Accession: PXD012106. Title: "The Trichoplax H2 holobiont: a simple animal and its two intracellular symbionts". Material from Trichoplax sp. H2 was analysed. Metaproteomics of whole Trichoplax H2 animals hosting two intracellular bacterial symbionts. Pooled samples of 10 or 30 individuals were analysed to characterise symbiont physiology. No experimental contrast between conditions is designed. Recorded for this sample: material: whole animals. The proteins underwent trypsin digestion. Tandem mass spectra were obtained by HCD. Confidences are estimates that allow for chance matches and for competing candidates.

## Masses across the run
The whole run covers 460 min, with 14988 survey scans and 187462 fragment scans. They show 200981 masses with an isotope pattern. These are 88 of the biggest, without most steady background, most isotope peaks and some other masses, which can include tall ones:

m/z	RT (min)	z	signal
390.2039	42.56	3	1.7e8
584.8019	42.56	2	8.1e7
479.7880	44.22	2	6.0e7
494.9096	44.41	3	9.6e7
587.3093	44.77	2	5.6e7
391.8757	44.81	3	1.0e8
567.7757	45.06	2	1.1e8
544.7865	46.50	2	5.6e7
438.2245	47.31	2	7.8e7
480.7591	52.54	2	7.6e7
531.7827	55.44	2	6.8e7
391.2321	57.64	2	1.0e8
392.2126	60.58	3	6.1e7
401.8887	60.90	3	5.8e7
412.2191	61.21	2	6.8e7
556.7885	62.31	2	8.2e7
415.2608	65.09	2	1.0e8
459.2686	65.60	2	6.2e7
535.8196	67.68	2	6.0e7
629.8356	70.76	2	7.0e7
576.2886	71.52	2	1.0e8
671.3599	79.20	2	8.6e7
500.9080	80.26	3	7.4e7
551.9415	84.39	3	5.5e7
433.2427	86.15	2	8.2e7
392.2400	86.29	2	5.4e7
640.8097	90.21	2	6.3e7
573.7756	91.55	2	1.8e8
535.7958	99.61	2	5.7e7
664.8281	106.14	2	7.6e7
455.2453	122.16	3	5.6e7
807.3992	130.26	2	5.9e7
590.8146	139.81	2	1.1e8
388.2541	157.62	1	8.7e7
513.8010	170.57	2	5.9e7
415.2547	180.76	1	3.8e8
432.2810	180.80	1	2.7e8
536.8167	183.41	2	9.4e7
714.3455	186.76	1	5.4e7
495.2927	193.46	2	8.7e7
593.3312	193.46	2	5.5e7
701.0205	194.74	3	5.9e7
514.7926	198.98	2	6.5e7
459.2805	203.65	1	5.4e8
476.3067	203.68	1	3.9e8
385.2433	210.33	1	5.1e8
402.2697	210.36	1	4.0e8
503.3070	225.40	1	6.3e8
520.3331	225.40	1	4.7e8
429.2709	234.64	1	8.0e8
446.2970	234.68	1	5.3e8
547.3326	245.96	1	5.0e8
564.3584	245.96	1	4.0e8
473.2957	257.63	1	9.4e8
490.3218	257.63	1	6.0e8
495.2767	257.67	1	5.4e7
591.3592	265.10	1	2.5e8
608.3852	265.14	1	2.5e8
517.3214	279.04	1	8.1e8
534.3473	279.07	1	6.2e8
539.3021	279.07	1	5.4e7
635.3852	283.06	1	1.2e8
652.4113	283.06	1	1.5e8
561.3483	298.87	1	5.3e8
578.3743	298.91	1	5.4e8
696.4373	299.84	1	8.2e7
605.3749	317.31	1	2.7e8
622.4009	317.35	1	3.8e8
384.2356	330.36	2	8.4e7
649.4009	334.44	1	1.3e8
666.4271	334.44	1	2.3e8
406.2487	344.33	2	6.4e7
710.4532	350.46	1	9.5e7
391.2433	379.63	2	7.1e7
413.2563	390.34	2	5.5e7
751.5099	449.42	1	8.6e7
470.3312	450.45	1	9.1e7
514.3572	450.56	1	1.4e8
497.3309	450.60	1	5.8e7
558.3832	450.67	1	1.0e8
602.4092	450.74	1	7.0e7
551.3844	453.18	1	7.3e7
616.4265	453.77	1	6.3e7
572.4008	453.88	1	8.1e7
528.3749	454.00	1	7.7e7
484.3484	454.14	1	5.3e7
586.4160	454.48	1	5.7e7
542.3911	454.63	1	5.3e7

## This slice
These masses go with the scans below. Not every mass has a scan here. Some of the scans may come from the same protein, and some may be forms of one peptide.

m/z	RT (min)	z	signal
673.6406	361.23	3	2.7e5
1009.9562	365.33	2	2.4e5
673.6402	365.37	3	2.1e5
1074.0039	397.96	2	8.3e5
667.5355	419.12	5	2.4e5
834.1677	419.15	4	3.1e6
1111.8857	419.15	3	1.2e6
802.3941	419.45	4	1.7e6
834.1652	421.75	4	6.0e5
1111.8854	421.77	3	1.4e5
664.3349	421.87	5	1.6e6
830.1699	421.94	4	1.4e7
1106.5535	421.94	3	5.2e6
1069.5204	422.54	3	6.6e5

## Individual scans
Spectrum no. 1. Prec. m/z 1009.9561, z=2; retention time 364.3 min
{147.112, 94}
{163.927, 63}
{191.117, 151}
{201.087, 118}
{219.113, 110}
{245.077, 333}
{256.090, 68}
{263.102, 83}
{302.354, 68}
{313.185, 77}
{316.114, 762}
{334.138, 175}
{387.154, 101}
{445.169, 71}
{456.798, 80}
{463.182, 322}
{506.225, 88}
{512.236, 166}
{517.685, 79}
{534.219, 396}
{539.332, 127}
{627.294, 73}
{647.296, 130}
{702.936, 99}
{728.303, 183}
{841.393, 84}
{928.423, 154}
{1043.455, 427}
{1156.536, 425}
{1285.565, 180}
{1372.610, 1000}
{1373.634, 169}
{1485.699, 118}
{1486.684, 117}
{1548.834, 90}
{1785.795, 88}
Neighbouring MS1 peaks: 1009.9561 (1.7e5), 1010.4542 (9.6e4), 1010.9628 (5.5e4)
Top candidate: AFDEAISELDSLSEDSYK, probability 99%
Ions assigned:
y1	147.112
a2	191.117
internal EA	201.087
b2	219.113
internal DE	245.077
internal FD	263.102
internal DEA	316.114
b3	334.138
b4-H2O	445.169
b4	463.182
a5	506.225
y4	512.236
b5	534.219
b6	647.296
y6	728.303
y7	841.393
y8	928.423
y9	1043.455
y10	1156.536
y11	1285.565
y12	1372.610
y13	1485.699

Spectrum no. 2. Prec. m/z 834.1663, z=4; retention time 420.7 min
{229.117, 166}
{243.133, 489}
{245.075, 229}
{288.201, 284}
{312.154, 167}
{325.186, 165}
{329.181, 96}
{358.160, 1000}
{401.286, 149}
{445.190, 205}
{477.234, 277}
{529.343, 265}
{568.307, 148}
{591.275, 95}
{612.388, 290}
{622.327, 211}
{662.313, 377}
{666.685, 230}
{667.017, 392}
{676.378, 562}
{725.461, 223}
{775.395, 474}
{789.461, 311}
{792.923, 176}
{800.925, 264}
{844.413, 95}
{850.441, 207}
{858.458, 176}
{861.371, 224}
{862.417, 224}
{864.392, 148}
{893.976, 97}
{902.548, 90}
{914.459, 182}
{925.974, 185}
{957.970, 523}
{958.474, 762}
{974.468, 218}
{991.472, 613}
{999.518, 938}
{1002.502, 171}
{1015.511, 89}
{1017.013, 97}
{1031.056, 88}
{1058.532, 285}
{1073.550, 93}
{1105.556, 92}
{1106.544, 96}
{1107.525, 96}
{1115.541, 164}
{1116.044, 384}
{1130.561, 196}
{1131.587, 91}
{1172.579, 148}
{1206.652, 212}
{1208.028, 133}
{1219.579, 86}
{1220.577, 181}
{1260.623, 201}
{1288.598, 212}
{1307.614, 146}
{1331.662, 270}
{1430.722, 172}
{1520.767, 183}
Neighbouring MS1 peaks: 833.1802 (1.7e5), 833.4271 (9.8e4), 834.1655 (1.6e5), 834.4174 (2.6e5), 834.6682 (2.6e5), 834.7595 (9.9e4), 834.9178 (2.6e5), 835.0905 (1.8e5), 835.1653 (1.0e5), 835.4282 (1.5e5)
Top candidate: KAFDEAISELDSLSEDSYKDSTLIM(+15.99)QLLR, probability 99%
Ions assigned:
y2	288.201
internal ELD	358.160
y3	401.286
internal SELD	445.190
y4	529.343
b5	591.275
b6	662.313
y5	676.378
y6-CH4SO	725.461
b7	775.395
y6	789.461
b8-H2O	844.413
b8	862.417
y7	902.548
y15 2+	914.459
y16-CH4SO 2+	925.974
y16 2+	957.970
y16 2+ 13C	958.474
b9	991.472
y19-H2O 2+	1106.544
y19 2+	1115.541
y19 2+ 13C	1116.044
b22-NH3 2+	1208.028
b11	1219.579
b12-H2O	1288.598

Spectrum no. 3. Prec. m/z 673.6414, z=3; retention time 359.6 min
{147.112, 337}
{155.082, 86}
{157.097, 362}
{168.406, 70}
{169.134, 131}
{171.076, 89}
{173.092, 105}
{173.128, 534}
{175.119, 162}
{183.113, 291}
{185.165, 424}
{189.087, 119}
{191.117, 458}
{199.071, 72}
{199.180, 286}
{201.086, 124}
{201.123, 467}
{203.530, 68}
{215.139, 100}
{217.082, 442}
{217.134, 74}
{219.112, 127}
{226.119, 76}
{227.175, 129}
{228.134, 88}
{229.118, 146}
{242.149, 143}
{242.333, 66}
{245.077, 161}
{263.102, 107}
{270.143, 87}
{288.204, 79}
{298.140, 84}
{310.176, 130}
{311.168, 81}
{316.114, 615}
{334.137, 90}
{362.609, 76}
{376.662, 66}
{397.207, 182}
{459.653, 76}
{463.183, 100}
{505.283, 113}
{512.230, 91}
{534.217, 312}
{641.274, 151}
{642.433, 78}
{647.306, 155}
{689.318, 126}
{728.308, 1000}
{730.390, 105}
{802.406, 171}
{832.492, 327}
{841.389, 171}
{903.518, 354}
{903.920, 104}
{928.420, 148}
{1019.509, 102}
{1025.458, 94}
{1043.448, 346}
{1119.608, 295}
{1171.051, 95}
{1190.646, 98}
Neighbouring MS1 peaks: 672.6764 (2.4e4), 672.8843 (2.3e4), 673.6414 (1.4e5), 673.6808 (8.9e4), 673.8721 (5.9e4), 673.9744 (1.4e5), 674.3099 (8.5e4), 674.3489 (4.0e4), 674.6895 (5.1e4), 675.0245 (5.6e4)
The same neutral mass as scan 1, at another charge, but 5 min earlier. Shared peaks include that scan's b5, b6, y1, y4, y6, y7, y8 and y9.
Top candidate: AFDEAISELDSLSEDSYK, probability 99%
Ions assigned:
y1	147.112
a2	191.117
b2	219.112
y2	310.176
internal DEA	316.114
b3	334.137
y3	397.207
b4	463.183
y4	512.230
b5	534.217
y5	641.274
b6	647.306
y6	728.308
y7	841.389
y8	928.420
y9	1043.448
Probable co-eluting peptide: VGASEATLLNMLK (2+, m/z 673.87): b2 157.097, b3 228.134, y7 832.492, y10 1119.608, y11 1190.646

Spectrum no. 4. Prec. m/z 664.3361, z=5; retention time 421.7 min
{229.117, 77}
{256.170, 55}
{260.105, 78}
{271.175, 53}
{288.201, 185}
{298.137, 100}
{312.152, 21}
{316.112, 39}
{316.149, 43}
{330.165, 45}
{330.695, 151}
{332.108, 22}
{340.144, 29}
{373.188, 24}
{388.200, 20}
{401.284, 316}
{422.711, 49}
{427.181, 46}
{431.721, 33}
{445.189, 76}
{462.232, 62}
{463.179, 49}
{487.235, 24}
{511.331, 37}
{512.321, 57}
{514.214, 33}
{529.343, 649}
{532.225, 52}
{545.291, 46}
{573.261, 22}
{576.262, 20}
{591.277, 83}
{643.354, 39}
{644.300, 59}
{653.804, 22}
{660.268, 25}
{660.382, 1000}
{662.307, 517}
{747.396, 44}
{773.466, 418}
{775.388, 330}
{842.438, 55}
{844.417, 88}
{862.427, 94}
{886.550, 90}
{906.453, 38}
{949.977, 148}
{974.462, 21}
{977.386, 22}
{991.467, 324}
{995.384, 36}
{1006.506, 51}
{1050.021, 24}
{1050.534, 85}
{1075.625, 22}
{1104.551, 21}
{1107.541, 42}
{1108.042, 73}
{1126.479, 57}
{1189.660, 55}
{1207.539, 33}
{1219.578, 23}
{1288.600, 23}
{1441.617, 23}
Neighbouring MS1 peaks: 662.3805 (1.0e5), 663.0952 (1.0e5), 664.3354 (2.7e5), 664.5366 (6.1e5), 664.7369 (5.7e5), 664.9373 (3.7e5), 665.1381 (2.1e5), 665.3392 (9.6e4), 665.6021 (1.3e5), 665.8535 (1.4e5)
Against scan 2, the neutral mass is about 15.99 Da lighter. Recurring here: scan 2's b6, b7, b8, b9, b11, y2, y3 and y4. Shifted by that mass, divided by the ion's charge: that scan's y5 to 660.382, y6 to 773.466, y7 to 886.550, y15 2+ to 906.453, y16 2+ to 949.977.
Top candidate: KAFDEAISELDSLSEDSYKDSTLIMQLLR, probability 99%
Ions assigned:
internal LD	229.117
internal MQ	260.105
y2-NH3	271.175
y2	288.201
internal LDS-H2O	298.137
internal ISE-H2O	312.152
internal DEA	316.112
internal LDS	316.149
internal ISE	330.165
y5 2+	330.695
internal SED	332.108
internal IMQ	373.188
b7 2+	388.200
y3	401.284
b8-H2O 2+	422.711
b8 2+	431.721
internal SELD	445.189
b4	462.232
internal AFDE	463.179
b9-H2O 2+	487.235
y4-H2O	511.331
y4-NH3	512.321
y4	529.343
b5-H2O	573.261
b5	591.277
y5-NH3	643.354
b6-H2O	644.300
b12 2+	653.804
y5	660.382
b6	662.307
a7	747.396
y6	773.466
b7	775.388
b8-H2O	844.417
b8	862.427
y7	886.550
y15 2+	906.453
y16 2+	949.977
b9	991.467
y17 2+	1006.506
y18 2+	1050.021
b10	1104.551
y19 2+	1107.541
y19 2+ 13C	1108.042
y10	1189.660
b22-H2O 2+	1207.539
b11	1219.578
b12-H2O	1288.600

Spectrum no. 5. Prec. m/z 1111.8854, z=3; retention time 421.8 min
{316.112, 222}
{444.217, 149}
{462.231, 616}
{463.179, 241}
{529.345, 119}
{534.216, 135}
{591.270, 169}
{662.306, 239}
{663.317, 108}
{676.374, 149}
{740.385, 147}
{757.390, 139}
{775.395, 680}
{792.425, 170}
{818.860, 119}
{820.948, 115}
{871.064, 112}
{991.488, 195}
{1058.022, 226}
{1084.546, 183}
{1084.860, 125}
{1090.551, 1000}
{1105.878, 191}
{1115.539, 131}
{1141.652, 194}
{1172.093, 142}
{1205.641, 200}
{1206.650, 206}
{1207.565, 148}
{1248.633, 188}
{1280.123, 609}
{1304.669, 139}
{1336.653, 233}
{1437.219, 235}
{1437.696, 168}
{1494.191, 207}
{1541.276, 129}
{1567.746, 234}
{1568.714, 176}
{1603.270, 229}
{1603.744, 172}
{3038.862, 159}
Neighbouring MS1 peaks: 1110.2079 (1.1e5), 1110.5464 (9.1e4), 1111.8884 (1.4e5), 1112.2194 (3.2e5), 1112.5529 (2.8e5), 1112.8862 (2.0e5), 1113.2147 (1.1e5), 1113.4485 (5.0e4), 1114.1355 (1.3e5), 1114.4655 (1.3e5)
The same neutral mass as scan 2, in a different charge state. Shared peaks include scan 2's b5, b6, b7, b9, y4, y5 and y19 2+.
Top candidate: KAFDEAISELDSLSEDSYKDSTLIM(+15.99)QLLR, probability 90%
Ions assigned:
internal DEA	316.112
b4-H2O	444.217
b4	462.231
internal AFDE	463.179
y4	529.345
b5	591.270
b6	662.306
y5	676.374
y12-NH3 2+	740.385
b7-H2O	757.390
b7	775.395
y13 2+	792.425
b9	991.488
y18 2+	1058.022
parent-CH4SO 3+	1090.551
parent-H2O 3+	1105.878
y19 2+	1115.539
y10-CH4SO	1141.652
y20 2+	1172.093
y10	1205.641
y10 13C	1206.650
b22-H2O 2+	1207.565
y22 2+	1280.123
y23-CH4SO 2+	1304.669
y23 2+	1336.653
y26 2+	1494.191
y27 2+	1567.746
y28 2+	1603.270

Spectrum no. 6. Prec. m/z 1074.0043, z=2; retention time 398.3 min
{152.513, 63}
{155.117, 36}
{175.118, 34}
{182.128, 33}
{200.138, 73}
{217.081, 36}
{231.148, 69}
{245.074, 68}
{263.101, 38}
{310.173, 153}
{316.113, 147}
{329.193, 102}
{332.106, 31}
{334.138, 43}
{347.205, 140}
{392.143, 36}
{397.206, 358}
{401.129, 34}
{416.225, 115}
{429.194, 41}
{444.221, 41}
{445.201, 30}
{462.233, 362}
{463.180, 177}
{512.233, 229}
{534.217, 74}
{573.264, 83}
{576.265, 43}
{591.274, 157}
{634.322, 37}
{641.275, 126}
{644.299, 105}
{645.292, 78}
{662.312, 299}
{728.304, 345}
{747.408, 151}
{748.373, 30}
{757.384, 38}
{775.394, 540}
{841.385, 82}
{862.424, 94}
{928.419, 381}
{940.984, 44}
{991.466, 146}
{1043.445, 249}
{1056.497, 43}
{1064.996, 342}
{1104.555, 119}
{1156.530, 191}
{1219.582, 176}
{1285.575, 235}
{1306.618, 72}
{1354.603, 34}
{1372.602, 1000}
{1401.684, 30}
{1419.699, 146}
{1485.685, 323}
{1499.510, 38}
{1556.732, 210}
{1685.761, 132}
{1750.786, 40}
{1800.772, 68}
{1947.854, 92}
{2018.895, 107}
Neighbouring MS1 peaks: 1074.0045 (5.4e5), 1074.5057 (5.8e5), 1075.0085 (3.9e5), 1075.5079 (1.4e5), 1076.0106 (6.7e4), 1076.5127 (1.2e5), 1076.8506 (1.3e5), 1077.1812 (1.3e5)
Relative to scan 3, this peptide measures about 128.09 Da heavier. The peaks in common include scan 3's y2, y3, y4, y5, y6, y7, y8 and y9. Moved by the same mass: that scan's b2 to 347.205 (b3 here), b3 to 462.233 (b4 here), b4 to 591.274 (b5 here), b5 to 662.312 (b6 here), b6 to 775.394 (b7 here).
Top candidate: KAFDEAISELDSLSEDSYK, probability 99%
Ions assigned:
b2-H2O	182.128
b2	200.138
internal SE	217.081
internal DE	245.074
internal FD	263.101
y2	310.173
internal DEA	316.113
b3-H2O	329.193
internal SED	332.106
internal AFD	334.138
b3	347.205
internal FDE	392.143
y3	397.206
internal DEAI	429.194
b4-H2O	444.221
b4-NH3	445.201
b4	462.233
internal AFDE	463.180
y4	512.233
b5-H2O	573.264
b5	591.274
y5	641.275
b6-H2O	644.299
b6-NH3	645.292
b6	662.312
y6	728.304
b7-H2O	757.384
b7	775.394
y7	841.385
b8	862.424
y8	928.419
b9	991.466
y9	1043.445
parent-H2O 2+	1064.996
b10	1104.555
y10	1156.530
b11	1219.582
y11	1285.575
b12	1306.618
y12-H2O	1354.603
y12	1372.602
b13-H2O	1401.684
b13	1419.699
y13	1485.685
y14	1556.732
y15	1685.761
b16	1750.786
y16	1800.772
y17	1947.854
y18	2018.895

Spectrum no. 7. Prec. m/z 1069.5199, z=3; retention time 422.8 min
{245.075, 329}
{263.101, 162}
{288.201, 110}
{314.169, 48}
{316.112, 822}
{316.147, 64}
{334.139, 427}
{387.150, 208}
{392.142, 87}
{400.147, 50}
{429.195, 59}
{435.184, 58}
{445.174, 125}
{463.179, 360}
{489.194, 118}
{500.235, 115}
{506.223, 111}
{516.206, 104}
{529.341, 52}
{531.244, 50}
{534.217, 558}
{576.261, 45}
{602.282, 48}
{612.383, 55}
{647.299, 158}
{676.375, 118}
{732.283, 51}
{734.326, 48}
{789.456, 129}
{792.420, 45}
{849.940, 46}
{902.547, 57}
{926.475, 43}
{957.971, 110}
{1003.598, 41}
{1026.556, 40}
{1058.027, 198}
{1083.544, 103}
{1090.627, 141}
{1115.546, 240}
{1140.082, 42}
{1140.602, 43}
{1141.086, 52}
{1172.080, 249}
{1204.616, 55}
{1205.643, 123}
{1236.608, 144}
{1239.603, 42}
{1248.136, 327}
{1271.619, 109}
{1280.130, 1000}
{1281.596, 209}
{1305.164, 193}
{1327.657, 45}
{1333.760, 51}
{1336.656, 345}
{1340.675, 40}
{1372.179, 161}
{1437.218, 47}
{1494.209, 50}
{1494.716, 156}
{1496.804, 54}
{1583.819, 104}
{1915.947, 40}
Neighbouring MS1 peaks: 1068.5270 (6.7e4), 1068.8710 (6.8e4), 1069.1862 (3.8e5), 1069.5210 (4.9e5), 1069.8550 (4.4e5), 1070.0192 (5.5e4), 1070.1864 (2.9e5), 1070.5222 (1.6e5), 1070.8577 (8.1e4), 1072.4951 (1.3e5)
Top candidate: AFDEAISELDSLSEDSYKDSTLIM(+15.99)QLLR picked at isotope +1, probability 99%
Ions assigned:
internal DE	245.075
internal FD	263.101
y2	288.201
internal EAI	314.169
internal DEA	316.112
internal LDS	316.147
b3	334.139
internal FDE	392.142
internal DEAI	429.195
a4	435.184
b4-H2O	445.174
b4	463.179
a5	506.223
b5-H2O	516.206
y4	529.341
b5	534.217
y5-CH4SO	612.383
b6	647.299
y5	676.375
b7	734.326
y6	789.456
y13 2+	792.420
y14 2+	849.940
y7	902.547
y16 2+	957.971
y8	1003.598
y18 2+	1058.027
y19-CH4SO 2+	1083.544
y9	1090.627
y19 2+	1115.546
y20-CH4SO 2+	1140.082
y20 2+	1172.080
y10	1205.643
y21 2+	1236.608
y22-NH3 2+	1271.619
y22 2+	1280.130
y23-H2O 2+	1327.657
y11	1333.760
y23 2+	1336.656
y24 2+	1372.179
y26 2+	1494.209
y26 2+ 13C	1494.716
y12	1496.804
y13	1583.819

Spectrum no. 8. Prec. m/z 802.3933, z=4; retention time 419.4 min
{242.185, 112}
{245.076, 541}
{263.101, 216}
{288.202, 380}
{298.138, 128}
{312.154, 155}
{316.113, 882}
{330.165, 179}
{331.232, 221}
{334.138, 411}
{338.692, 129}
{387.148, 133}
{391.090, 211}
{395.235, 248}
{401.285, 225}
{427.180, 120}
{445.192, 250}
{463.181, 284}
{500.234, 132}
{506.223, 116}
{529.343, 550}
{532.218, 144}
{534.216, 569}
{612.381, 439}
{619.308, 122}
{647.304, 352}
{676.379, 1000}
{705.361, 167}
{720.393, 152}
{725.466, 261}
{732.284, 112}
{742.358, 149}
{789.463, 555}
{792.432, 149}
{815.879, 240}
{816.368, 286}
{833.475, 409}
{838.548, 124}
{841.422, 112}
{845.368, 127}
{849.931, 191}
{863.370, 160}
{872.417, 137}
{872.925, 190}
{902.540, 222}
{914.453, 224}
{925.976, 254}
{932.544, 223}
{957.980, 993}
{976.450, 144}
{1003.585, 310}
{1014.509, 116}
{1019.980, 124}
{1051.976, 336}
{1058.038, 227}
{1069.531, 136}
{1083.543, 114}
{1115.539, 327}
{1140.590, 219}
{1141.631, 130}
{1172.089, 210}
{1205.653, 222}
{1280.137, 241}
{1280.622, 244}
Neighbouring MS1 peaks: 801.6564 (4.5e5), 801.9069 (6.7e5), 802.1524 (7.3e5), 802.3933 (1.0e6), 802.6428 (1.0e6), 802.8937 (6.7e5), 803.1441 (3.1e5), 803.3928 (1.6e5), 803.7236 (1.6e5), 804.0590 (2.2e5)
Top candidate: AFDEAISELDSLSEDSYKDSTLIM(+15.99)QLLR picked at isotope +1, probability 99%
Ions assigned:
internal DE	245.076
internal FD	263.101
y2	288.202
internal ISE-H2O	312.154
internal DEA	316.113
internal ISE	330.165
b3	334.138
y5 2+	338.692
y6 2+	395.235
y3	401.285
internal SELD	445.192
b4	463.181
a5	506.223
y4	529.343
b5	534.216
y5-CH4SO	612.381
a6	619.308
b6	647.304
y5	676.379
y6-CH4SO	725.466
y6	789.463
y13 2+	792.432
y7-CH4SO	838.548
y14-NH3 2+	841.422
b8-H2O	845.368
y14 2+	849.931
b8	863.370
y7	902.540
y15 2+	914.453
y16-CH4SO 2+	925.976
y16 2+	957.980
b9	976.450
y8	1003.585
y17 2+	1014.509
y18 2+	1058.038
y19-CH4SO 2+	1083.543
y19 2+	1115.539
y20 2+	1172.089
y10	1205.653
y22 2+	1280.137

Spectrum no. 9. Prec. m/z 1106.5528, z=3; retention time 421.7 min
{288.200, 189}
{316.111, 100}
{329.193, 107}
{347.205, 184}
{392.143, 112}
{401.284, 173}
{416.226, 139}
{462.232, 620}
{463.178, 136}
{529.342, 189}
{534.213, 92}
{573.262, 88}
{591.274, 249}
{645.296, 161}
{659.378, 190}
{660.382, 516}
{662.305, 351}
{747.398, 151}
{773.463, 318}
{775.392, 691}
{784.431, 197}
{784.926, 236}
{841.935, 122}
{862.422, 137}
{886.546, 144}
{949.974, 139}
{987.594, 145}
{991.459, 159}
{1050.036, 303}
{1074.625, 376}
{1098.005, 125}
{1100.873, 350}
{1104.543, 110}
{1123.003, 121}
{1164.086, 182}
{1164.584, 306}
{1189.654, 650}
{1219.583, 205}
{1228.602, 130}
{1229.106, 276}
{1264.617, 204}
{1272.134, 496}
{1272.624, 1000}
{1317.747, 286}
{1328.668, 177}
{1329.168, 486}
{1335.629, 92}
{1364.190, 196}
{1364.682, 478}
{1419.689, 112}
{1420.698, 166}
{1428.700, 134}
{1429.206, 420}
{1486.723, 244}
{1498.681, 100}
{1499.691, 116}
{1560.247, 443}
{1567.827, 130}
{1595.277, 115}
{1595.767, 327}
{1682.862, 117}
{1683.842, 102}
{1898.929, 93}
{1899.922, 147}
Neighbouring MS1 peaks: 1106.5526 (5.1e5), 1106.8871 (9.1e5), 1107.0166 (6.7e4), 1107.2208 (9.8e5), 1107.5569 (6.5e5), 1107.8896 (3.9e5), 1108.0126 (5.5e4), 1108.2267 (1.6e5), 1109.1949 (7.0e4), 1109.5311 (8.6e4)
The same neutral mass as scan 4, in a different charge state and at about the same time. Shared peaks include that scan's y3, y4, y5, y6, y7, y10, y16 2+ and y18 2+.
Top candidate: KAFDEAISELDSLSEDSYKDSTLIMQLLR, probability 99%
Ions assigned:
y2	288.200
internal DEA	316.111
b3-H2O	329.193
b3	347.205
internal FDE	392.143
y3	401.284
b4	462.232
internal AFDE	463.178
y4	529.342
b5-H2O	573.262
b5	591.274
b12-NH3 2+	645.296
y11 2+	659.378
y5	660.382
b6	662.305
a7	747.398
y6	773.463
b7	775.392
y13 2+	784.431
y13 2+ 13C	784.926
y14 2+	841.935
b8	862.422
y7	886.546
y16 2+	949.974
y8	987.594
b9	991.459
y18 2+	1050.036
y9	1074.625
parent-NH3 3+	1100.873
b10	1104.543
y20 2+	1164.086
y20 2+ 13C	1164.584
y10	1189.654
b11	1219.583
y21 2+	1228.602
y21 2+ 13C	1229.106
y22 2+	1272.134
y11	1317.747
y23 2+	1328.668
y23 2+ 13C	1329.168
y24 2+	1364.190
y24 2+ 13C	1364.682
b13	1419.689
b13 13C	1420.698
y25 2+	1428.700
y25 2+ 13C	1429.206
y13	1567.827
y28 2+	1595.277
y28 2+ 13C	1595.767
y14	1682.862
y16	1898.929
y16 13C	1899.922

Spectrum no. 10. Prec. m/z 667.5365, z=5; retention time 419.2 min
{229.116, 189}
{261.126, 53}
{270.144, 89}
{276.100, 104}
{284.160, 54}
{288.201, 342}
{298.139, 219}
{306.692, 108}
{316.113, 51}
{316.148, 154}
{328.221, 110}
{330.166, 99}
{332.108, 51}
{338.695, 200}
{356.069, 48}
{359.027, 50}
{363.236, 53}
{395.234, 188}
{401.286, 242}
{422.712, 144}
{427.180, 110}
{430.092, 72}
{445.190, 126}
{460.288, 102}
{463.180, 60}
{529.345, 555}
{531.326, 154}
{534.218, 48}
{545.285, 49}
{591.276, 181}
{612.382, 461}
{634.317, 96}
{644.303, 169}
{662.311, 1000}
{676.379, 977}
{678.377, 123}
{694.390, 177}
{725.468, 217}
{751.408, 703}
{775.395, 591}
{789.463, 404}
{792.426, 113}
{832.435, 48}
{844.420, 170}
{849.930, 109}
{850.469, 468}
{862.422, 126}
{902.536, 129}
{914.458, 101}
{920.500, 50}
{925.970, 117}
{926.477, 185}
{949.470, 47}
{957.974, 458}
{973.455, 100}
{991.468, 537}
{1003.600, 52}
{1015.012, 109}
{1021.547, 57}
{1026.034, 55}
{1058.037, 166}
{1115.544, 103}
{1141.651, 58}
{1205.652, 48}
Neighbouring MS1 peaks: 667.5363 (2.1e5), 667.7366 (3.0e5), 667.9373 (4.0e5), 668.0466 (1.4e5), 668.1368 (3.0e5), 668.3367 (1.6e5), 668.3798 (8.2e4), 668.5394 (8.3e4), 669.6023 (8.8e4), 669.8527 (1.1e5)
Same neutral mass as scan 2, at another charge, but 2 min earlier. The peaks in common include scan 2's y3, y4, y5, y6, y7, y15 2+, y16 2+ and y19 2+.
Top candidate: KAFDEAISELDSLSEDSYKDSTLIM(+15.99)QLLR, probability 99%
Ions assigned:
internal LD	229.116
internal IM(+15.99)	261.126
internal M(+15.99)Q	276.100
y2	288.201
internal LDS-H2O	298.139
y5-CH4SO 2+	306.692
internal DEA	316.113
internal LDS	316.148
internal TLI	328.221
internal ISE	330.166
internal SED	332.108
y5 2+	338.695
y6-CH4SO 2+	363.236
y6 2+	395.234
y3	401.286
b8-H2O 2+	422.712
internal SELD	445.190
internal AFDE	463.180
y4	529.345
b5	591.276
y5-CH4SO	612.382
a6	634.317
b6-H2O	644.303
b6	662.311
y5	676.379
y6-CH4SO	725.468
b7	775.395
y6	789.463
y13 2+	792.426
b8-H2O	844.420
y14 2+	849.930
b8	862.422
y7	902.536
y15 2+	914.458
y16-CH4SO 2+	925.970
y16-CH4SO 2+ 13C	926.477
y16-NH3 2+	949.470
y16 2+	957.974
b9-H2O	973.455
b9	991.468
y8	1003.600
y18-CH4SO 2+	1026.034
y18 2+	1058.037
y19 2+	1115.544
y10-CH4SO	1141.651
y10	1205.652

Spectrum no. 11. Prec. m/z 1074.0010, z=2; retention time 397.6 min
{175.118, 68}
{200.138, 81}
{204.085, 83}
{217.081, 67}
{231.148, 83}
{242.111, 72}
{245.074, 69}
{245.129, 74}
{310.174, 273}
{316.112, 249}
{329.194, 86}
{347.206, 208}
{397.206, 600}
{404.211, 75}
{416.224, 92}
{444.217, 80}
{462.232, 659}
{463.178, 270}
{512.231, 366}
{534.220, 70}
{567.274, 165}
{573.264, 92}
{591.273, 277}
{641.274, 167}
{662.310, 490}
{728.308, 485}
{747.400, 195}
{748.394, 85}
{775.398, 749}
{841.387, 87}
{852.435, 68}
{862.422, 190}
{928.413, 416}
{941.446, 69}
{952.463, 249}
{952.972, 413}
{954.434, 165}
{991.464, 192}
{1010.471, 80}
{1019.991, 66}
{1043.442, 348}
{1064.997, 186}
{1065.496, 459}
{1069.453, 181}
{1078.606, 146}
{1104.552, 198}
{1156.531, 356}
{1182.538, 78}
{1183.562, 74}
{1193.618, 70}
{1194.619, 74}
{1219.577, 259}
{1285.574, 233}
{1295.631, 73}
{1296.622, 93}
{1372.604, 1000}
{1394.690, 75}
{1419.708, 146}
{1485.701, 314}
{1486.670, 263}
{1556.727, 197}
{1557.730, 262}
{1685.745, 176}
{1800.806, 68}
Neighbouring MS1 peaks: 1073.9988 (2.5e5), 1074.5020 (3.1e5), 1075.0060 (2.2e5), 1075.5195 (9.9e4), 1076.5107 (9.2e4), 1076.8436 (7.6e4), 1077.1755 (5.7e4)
Same precursor as scan 6. Recurring here: that scan's y8, y9, y10, y11, y12, y13, y14 and y16.
Top candidate: KAFDEAISELDSLSEDSYK, probability 99%
Ions assigned:
b2	200.138
internal SE	217.081
internal DE	245.074
y2	310.174
internal DEA	316.112
b3-H2O	329.194
b3	347.206
y3	397.206
b4-H2O	444.217
b4	462.232
internal AFDE	463.178
y4	512.231
b5-H2O	573.264
b5	591.273
y5	641.274
b6	662.310
y6	728.308
a7	747.400
b7	775.398
y7	841.387
b8	862.422
y8	928.413
b9	991.464
y9	1043.442
parent-H2O 2+	1064.997
parent-NH3 2+	1065.496
b10	1104.552
y10	1156.531
b11	1219.577
y11	1285.574
y12	1372.604
y13	1485.701
y14	1556.727
y14 13C	1557.730
y16	1800.806

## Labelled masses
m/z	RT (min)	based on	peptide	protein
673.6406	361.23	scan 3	AFDEAISELDSLSEDSYK	14-3-3 domain-containing protein (B3S468)
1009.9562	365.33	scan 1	AFDEAISELDSLSEDSYK	14-3-3 domain-containing protein (B3S468)
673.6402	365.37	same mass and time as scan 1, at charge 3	AFDEAISELDSLSEDSYK	14-3-3 domain-containing protein (B3S468)
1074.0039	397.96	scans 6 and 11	KAFDEAISELDSLSEDSYK	14-3-3 domain-containing protein (B3S468)
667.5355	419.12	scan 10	KAFDEAISELDSLSEDSYKDSTLIM(+15.99)QLLR	14-3-3 domain-containing protein (B3S468)
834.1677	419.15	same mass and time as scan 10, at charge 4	KAFDEAISELDSLSEDSYKDSTLIM(+15.99)QLLR	14-3-3 domain-containing protein (B3S468)
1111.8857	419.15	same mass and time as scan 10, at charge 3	KAFDEAISELDSLSEDSYKDSTLIM(+15.99)QLLR	14-3-3 domain-containing protein (B3S468)
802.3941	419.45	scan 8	AFDEAISELDSLSEDSYKDSTLIM(+15.99)QLLR picked at isotope +1	14-3-3 domain-containing protein (B3S468)
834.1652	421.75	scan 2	KAFDEAISELDSLSEDSYKDSTLIM(+15.99)QLLR	14-3-3 domain-containing protein (B3S468)
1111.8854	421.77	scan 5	KAFDEAISELDSLSEDSYKDSTLIM(+15.99)QLLR	14-3-3 domain-containing protein (B3S468)
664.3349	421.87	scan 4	KAFDEAISELDSLSEDSYKDSTLIMQLLR	14-3-3 domain-containing protein (B3S468)
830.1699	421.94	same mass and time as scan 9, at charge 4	KAFDEAISELDSLSEDSYKDSTLIMQLLR	14-3-3 domain-containing protein (B3S468)
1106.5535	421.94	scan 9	KAFDEAISELDSLSEDSYKDSTLIMQLLR	14-3-3 domain-containing protein (B3S468)
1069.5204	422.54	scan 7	AFDEAISELDSLSEDSYKDSTLIM(+15.99)QLLR picked at isotope +1	14-3-3 domain-containing protein (B3S468)

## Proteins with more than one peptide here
- Scans 1, 2, 3, 4, 5, 6, 7, 8, 9, 10 and 11: 4 peptides of 14-3-3 domain-containing protein (TRIADDRAFT_63361, B3S468, Trichoplax adhaerens). These scans cover residues 198-226 of its 246 residues.